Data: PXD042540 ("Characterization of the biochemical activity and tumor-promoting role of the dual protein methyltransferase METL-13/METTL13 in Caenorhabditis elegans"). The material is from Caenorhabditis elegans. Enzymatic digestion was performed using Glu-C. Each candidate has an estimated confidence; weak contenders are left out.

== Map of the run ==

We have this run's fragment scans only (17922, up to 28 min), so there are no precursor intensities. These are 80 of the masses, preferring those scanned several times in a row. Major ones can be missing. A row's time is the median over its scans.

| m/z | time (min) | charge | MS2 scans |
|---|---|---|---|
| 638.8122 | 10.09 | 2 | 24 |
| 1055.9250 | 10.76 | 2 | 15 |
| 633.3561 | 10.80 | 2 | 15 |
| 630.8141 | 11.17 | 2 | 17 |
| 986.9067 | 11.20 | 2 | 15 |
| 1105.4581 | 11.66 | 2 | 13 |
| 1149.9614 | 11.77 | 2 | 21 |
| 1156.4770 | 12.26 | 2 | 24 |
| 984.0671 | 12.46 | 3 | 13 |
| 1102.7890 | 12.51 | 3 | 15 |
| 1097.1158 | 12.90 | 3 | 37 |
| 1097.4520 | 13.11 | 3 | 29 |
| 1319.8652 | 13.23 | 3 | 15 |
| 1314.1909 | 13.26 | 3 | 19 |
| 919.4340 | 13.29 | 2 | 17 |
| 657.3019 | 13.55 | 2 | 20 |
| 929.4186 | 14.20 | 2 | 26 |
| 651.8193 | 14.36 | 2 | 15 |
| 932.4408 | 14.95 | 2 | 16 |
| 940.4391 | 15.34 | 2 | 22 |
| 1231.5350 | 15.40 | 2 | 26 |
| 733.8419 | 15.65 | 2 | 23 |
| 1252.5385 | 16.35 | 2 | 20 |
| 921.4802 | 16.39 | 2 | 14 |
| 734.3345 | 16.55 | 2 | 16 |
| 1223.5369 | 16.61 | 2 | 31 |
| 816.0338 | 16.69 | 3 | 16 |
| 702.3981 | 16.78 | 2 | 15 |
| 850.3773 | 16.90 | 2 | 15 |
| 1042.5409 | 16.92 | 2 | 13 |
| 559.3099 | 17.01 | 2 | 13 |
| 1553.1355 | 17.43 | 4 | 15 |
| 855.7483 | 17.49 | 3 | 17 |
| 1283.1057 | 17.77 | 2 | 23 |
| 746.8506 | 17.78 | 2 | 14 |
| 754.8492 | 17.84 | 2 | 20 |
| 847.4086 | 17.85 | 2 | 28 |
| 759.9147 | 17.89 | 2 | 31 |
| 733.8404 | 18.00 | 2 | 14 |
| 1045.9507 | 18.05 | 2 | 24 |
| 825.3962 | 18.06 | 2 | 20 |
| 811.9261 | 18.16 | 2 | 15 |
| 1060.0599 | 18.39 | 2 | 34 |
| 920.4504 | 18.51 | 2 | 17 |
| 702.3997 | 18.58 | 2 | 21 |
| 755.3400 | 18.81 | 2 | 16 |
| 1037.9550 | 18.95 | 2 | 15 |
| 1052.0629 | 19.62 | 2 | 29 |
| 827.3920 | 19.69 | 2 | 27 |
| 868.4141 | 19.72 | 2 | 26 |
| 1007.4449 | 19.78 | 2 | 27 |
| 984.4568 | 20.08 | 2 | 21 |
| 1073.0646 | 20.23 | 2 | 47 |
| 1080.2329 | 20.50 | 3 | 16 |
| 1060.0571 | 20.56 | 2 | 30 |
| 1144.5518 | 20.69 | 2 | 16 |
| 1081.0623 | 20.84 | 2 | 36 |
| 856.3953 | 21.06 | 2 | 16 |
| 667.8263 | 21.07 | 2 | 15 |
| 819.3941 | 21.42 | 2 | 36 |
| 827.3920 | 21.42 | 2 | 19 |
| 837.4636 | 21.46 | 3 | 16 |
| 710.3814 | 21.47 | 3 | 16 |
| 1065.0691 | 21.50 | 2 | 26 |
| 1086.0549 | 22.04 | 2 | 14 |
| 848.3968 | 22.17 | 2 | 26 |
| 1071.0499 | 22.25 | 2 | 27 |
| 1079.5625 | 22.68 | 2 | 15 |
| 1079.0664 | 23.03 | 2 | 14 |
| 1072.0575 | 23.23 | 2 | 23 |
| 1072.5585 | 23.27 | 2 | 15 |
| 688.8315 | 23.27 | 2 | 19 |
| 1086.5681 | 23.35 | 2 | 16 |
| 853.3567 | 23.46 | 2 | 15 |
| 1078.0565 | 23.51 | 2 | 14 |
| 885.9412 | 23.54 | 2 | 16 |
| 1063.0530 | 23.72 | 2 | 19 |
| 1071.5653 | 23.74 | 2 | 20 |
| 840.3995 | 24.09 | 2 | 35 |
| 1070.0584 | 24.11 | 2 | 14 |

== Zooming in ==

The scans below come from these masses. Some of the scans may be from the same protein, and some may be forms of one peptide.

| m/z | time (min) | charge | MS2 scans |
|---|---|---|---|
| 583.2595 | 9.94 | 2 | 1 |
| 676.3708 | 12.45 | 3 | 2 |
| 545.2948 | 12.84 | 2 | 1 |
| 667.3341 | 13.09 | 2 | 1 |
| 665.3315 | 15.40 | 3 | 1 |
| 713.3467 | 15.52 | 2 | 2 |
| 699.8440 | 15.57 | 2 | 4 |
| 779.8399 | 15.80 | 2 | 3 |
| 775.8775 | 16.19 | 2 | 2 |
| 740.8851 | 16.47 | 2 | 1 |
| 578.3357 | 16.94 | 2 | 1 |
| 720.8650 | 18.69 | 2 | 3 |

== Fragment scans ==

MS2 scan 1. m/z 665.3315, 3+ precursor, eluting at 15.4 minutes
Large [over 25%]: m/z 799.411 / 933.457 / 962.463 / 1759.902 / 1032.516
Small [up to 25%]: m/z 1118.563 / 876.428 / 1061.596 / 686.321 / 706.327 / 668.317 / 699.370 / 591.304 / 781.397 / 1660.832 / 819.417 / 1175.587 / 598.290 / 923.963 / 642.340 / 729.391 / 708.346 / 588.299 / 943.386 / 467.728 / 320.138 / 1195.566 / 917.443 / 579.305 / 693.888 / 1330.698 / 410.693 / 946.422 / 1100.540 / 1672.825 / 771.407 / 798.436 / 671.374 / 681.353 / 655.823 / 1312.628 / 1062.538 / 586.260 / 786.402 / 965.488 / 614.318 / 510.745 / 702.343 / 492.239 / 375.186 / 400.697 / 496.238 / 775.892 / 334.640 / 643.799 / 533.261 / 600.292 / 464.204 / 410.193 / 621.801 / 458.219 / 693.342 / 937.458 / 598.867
Best match: RNQDATIYVGGLDEKVSE, 99%
Peak labels:
799.41,b7
933.46,y9
962.46,b8
1759.90,b16
1032.52,y10
1118.56,b10
876.43,y8
686.32,b6
706.33,y6
668.32,b6-H2O
591.30,y5
781.40,b7-H2O
1660.83,b15
819.42,y7
1175.59,b11
598.29,y11(2+)
923.96,b17(2+)
588.30,b11(2+)
1195.57,y11
1100.54,b10-H2O
771.41,a7
702.34,b13(2+)
458.22,y9-H2O(2+)
693.34,b13-H2O(2+)

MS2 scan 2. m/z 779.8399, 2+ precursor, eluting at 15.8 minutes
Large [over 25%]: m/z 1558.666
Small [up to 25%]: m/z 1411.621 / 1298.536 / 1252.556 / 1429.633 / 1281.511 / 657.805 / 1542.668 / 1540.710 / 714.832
Best match: (ac)-SDHQDGMKLEDIE, 35%
Peak labels:
1558.67,parent
1411.62,b12
1298.54,b11
1429.63,y12
1281.51,b11-NH3
657.81,y11(2+)

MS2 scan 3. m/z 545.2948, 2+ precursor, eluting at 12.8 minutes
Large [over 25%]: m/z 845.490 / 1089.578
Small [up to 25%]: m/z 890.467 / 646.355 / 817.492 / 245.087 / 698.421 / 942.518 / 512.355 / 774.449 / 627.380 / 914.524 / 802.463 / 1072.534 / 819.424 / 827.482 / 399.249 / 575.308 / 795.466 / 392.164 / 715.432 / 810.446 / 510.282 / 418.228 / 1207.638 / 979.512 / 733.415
Best match: AKAKLDAFPE, 99%
Peak labels:
845.49,b8
890.47,y8
817.49,a8
698.42,b7
512.36,b5
627.38,b6
819.42,y7
827.48,b8-H2O

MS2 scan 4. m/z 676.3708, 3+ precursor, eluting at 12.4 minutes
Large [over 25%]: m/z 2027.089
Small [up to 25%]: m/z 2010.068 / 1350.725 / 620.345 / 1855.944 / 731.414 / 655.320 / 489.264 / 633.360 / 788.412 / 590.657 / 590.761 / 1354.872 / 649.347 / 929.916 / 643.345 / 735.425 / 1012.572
Best match: VASHYNKVLQVGIEGRKE, 60%
Peak labels:
620.35,b11(2+)
731.41,y6
788.41,y7
590.66,y15(3+)
643.35,y17(3+)
735.43,y13(2+)
1012.57,b9

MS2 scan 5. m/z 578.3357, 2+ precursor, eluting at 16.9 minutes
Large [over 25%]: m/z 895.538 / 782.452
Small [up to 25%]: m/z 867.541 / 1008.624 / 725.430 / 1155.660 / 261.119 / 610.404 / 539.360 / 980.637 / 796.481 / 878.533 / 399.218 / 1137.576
Best match: VGRIIADGIIE, 99%
Peak labels:
895.54,b9
782.45,b8
867.54,a9
1008.62,b10
725.43,b7
610.40,b6

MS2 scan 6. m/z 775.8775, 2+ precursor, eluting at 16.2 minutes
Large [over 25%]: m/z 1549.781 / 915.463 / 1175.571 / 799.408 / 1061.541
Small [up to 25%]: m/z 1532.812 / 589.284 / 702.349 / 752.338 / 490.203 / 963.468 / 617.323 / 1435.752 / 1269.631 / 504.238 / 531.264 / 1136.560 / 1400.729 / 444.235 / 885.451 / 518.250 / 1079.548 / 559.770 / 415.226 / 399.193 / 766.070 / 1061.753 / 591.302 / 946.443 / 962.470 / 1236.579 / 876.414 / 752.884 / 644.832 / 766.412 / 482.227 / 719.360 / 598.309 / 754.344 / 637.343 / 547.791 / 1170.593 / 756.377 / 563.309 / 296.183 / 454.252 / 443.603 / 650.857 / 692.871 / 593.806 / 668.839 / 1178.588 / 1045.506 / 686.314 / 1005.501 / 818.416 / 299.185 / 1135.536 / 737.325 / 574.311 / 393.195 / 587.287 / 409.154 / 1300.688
Relative to scan 1, the neutral mass is about 443.23 Da lighter. Recurring here: scan 1's b6, b7, b8, b11 and b13(2+). Shifted by that mass: scan 1's y10 to 589.28 (y6 here), y11 to 752.34 (y7 here).
Best match: RNQDATIYVGGLDE, 99%
Peak labels:
1175.57,b11
799.41,b7
1061.54,b9
589.28,y6
702.35,b13(2+)
752.34,y7
531.26,b9(2+)
962.47,b8
644.83,b12(2+)
686.31,b6

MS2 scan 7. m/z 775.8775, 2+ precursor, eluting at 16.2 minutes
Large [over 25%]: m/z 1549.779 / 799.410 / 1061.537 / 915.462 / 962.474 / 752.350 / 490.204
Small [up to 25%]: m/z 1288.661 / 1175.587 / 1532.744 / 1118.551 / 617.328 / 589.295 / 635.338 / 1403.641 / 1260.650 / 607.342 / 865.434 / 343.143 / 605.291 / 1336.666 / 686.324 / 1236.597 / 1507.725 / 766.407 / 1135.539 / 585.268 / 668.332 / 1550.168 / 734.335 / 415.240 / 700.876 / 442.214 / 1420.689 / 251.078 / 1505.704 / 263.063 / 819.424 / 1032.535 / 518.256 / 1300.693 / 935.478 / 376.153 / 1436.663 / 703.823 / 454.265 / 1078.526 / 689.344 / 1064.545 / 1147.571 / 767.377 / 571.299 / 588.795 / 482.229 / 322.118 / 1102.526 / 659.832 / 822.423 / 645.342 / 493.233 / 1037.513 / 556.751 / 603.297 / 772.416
Same precursor as scan 6 and at about the same time. Recurring here: that scan's b6, b7, b8, b9, b11 and y7.
Best match: RNQDATIYVGGLDE, 99%
Peak labels:
799.41,b7
1061.54,b9
962.47,b8
752.35,y7
1288.66,b12
1175.59,b11
1118.55,b10
865.43,y8
686.32,b6
585.27,b5
734.34,y7-H2O
767.38,parent-NH3(2+)
1037.51,y10

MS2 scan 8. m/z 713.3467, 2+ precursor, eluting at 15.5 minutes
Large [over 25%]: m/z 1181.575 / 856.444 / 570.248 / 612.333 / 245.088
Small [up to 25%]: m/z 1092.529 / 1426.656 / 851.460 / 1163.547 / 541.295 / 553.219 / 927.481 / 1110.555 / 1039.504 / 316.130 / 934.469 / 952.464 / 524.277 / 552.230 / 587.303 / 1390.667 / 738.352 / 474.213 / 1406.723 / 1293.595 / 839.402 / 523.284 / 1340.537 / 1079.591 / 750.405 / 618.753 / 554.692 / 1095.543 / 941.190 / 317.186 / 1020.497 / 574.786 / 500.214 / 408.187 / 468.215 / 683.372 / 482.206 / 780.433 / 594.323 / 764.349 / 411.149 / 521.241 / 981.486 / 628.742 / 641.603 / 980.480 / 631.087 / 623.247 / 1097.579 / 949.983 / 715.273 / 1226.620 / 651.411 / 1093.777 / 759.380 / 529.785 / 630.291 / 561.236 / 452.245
Best match: SNEPAAPATLSAAPE, 99%
Peak labels:
1181.58,b13
856.44,y9
570.25,b6
1092.53,b12-H2O
1163.55,b13-H2O
541.30,PATLSA internal
553.22,b6-NH3
927.48,y10
1110.56,b12
1039.50,b11
934.47,b10-H2O
952.46,b10
587.30,y6
738.35,b8
474.21,y5
839.40,b9
411.15,b4-NH3
759.38,y8

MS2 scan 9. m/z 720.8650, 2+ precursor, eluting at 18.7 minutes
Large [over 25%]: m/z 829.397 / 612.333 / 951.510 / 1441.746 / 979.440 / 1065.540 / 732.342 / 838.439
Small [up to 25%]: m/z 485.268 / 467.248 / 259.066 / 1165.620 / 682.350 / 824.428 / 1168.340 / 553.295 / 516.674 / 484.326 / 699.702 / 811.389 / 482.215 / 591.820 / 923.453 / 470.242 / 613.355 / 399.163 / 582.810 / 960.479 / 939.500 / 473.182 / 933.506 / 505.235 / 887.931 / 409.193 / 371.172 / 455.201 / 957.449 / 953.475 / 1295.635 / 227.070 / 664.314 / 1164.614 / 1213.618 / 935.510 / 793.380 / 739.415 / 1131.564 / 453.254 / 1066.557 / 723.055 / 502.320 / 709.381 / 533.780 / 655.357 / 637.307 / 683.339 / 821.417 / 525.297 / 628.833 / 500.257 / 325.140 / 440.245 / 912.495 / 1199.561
Best match: LQLEQPEINVEE, 99%
Peak labels:
829.40,y7
612.33,b5
951.51,b8
1065.54,b9
732.34,y6
838.44,b7
467.25,b4-NH3
553.30,PEINV internal
811.39,y7-H2O
473.18,y4-NH3
933.51,b8-H2O
957.45,y8
1164.61,b10
709.38,b6
821.42,b7-NH3
1199.56,y10

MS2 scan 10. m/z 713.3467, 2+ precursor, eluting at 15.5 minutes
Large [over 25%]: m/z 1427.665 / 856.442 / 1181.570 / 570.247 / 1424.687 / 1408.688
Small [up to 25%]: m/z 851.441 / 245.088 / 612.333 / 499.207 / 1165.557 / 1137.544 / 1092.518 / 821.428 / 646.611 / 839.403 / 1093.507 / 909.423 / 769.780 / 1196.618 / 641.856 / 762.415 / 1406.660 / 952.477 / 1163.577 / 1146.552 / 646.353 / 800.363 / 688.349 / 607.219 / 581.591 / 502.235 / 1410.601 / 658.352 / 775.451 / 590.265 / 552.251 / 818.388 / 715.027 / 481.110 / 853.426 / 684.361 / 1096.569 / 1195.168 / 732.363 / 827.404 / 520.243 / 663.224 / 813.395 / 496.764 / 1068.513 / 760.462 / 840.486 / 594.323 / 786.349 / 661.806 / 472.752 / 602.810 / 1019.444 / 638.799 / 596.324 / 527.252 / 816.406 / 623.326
Same precursor as scan 8 and at about the same time. Shared peaks include that scan's b6, b9, b10, b13 and y9.
Best match: SNEPAAPATLSAAPE, 90%
Peak labels:
856.44,y9
1181.57,b13
570.25,b6
499.21,b5
1092.52,b12-H2O
839.40,b9
1093.51,b12-NH3
952.48,b10
1163.58,b13-H2O
688.35,y7
552.25,b6-H2O

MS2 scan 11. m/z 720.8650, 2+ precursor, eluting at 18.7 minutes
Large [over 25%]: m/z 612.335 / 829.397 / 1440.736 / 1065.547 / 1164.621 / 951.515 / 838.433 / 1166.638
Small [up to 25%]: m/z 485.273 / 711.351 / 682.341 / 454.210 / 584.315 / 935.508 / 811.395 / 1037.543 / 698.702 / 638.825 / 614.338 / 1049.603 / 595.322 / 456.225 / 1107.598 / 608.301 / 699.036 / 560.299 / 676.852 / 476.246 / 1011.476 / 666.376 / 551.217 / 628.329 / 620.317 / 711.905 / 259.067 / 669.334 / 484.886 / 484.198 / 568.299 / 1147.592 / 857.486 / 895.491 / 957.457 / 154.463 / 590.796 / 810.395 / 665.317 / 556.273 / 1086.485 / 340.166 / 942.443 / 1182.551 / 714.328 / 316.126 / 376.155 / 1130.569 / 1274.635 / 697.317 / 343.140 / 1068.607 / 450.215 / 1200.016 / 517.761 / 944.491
The same precursor as scan 9 and at about the same time. Shared peaks include that scan's b5, b7, b8, b9, b10, y7 and y8.
Best match: LQLEQPEINVEE, 99%
Peak labels:
612.34,b5
829.40,y7
1065.55,b9
1164.62,b10
951.52,b8
838.43,b7
682.34,PEINVE internal
811.40,y7-H2O
1147.59,b10-NH3
957.46,y8
1086.49,y9
1182.55,y10-NH3
714.33,y6-H2O

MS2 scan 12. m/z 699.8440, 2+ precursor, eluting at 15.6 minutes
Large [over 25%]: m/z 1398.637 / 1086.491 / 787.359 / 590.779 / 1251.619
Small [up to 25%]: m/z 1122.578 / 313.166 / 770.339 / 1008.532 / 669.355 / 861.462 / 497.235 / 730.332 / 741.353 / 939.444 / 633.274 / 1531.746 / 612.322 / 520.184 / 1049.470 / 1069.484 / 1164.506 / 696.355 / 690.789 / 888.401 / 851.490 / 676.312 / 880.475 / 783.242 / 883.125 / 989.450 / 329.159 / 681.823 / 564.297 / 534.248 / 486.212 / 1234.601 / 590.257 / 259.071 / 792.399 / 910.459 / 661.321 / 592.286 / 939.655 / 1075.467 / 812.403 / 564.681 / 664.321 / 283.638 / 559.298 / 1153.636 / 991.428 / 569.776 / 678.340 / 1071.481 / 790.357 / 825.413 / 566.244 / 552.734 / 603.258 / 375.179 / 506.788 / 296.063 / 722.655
Best match: AIQPTTGPLENEE, 99%
Peak labels:
1086.49,y10
787.36,y7
1251.62,b12
1122.58,b11
1008.53,b10
669.36,b7
730.33,y6
633.27,y5
520.18,y4
1069.48,y10-NH3
888.40,y8
989.45,y9
1234.60,b12-NH3

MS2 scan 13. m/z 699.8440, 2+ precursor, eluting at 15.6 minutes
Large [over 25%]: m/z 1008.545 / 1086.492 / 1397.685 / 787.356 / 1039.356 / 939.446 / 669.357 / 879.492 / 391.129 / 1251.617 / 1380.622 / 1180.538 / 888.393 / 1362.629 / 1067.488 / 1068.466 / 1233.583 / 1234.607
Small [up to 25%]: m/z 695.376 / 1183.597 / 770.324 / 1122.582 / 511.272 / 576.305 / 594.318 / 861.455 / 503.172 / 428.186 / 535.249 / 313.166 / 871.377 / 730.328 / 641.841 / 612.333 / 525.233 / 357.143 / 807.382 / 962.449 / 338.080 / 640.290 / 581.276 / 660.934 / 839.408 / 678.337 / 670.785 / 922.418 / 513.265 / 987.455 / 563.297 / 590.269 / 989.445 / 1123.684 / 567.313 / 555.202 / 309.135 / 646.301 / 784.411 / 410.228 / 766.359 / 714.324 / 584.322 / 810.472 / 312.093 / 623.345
Same precursor as scan 12 and at about the same time. The peaks in common include scan 12's b10, b11, b12, y6, y7, y8, y9 and y10.
Best match: AIQPTTGPLENEE, 99%
Peak labels:
1008.55,b10
1086.49,y10
787.36,y7
669.36,b7
879.49,b9
1251.62,b12
888.39,y8
1068.47,y10-H2O
1234.61,b12-NH3
770.32,y7-NH3
1122.58,b11
594.32,b6-H2O
503.17,y4-NH3
871.38,y8-NH3
730.33,y6
612.33,b6
989.45,y9
567.31,PTTGPL internal

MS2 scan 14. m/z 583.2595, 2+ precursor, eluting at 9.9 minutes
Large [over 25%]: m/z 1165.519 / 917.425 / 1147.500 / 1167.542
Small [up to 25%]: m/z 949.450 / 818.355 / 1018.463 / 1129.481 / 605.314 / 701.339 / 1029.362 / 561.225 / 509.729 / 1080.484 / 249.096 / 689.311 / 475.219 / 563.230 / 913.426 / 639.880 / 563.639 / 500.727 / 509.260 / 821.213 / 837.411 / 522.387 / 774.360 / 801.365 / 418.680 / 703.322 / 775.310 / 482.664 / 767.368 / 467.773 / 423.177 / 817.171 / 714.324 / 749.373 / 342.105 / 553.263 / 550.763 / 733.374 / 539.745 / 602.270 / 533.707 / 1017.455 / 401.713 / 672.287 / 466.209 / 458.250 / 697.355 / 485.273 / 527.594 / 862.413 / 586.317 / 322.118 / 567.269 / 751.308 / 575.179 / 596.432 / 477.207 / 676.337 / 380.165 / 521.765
Best match: SESEQKEVTE, 99%
Peak labels:
1165.52,parent
917.43,b8
949.45,y8
818.36,b7
1018.46,b9
605.31,y5
561.23,b5
509.73,b9(2+)
689.31,b6
475.22,y8(2+)
500.73,b9-H2O(2+)
733.37,y6
539.75,y9(2+)
672.29,b6-NH3
485.27,QKEV internal
862.41,y7

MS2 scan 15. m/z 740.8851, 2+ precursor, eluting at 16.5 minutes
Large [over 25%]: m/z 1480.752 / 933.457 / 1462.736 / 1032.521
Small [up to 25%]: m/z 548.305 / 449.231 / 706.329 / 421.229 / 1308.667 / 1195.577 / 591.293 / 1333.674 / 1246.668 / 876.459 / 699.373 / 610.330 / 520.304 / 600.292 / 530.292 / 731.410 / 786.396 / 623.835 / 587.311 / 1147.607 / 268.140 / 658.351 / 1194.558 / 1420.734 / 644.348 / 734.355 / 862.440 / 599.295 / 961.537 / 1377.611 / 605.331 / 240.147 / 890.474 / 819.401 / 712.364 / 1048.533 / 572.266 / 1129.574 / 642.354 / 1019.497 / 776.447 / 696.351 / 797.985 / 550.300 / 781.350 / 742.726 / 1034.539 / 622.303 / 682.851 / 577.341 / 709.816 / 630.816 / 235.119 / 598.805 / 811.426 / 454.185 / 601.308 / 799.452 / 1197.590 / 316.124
Against scan 1, this peptide measures about 513.22 Da lighter. Recurring here: that scan's y5, y6, y7, y9, y10 and y11. Shifted by that mass: that scan's b10 to 605.33 (b6 here), b15 to 1147.61 (b11 here), b16 to 1246.67 (b12 here).
Best match: ATIYVGGLDEKVSE, 99%
Peak labels:
1480.75,parent
933.46,y9
1032.52,y10
548.31,b5
449.23,b4
706.33,y6
1308.67,y12
1195.58,y11
591.29,y5
1333.67,b13
1246.67,b12
530.29,b5-H2O
623.84,b12(2+)
587.31,b6-H2O
1147.61,b11
658.35,b13-H2O(2+)
644.35,b7-H2O
605.33,b6
890.47,b9
819.40,y7
1129.57,b11-H2O
1019.50,b10
696.35,y13-H2O(2+)

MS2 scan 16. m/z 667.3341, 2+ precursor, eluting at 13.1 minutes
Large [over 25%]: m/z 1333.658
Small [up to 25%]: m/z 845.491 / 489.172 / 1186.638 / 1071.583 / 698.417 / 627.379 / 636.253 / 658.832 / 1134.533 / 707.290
Compared with scan 3, this peptide measures about 244.08 Da heavier. The peaks in common include that scan's b6, b7 and b8. Moved by the same mass: that scan's y8 to 1134.53 (y10 here).
Best match: AKAKLDAFPEDE, 90%
Peak labels:
1333.66,parent
845.49,b8
1071.58,b10
698.42,b7
627.38,b6
636.25,y5
1134.53,y10
707.29,y6

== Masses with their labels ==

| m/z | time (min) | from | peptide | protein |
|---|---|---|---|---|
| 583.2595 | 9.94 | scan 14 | SESEQKEVTE | tag-72 |
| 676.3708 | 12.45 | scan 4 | VASHYNKVLQVGIEGRKE (uncertain) | tag-72, if the peptide is right |
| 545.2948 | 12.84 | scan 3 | AKAKLDAFPE | tag-72 |
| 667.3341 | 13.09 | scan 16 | AKAKLDAFPEDE | tag-72 |
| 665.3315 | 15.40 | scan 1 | RNQDATIYVGGLDEKVSE | sap-49 |
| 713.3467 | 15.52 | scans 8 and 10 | SNEPAAPATLSAAPE | wbp-11 |
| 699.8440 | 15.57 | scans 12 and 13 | AIQPTTGPLENEE | uaf-1 |
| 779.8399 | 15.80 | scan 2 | (ac)-SDHQDGMKLEDIE (only a guess) | uaf-1, if the peptide is right |
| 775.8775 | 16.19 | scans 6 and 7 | RNQDATIYVGGLDE | sap-49 |
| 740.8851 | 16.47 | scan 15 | ATIYVGGLDEKVSE | sap-49 |
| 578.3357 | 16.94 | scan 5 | VGRIIADGIIE | NACHT_N domain-containing protein (Q9U2B1) |
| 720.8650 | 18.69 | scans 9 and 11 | LQLEQPEINVEE | NACHT_N domain-containing protein (Q9U2B1) |

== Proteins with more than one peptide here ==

- Scans 1, 6, 7 and 15: 3 peptides of Splicing factor 3B subunit 4 (sap-49, Q09442). These scans cover residues 9-26 of its 388 residues.
- Scans 3, 14 and 16: 3 peptides of mRNA cap guanine-N(7) methyltransferase (tag-72, Q9XVS1). These scans cover residues 295-306 and 353-362 of its 380 residues. Scan 4 may belong here too.
- Scans 5, 9 and 11: 2 peptides of NACHT_N domain-containing protein (CELE_Y47H9C.8, Q9U2B1). These scans cover residues 46-68 of its 389 residues.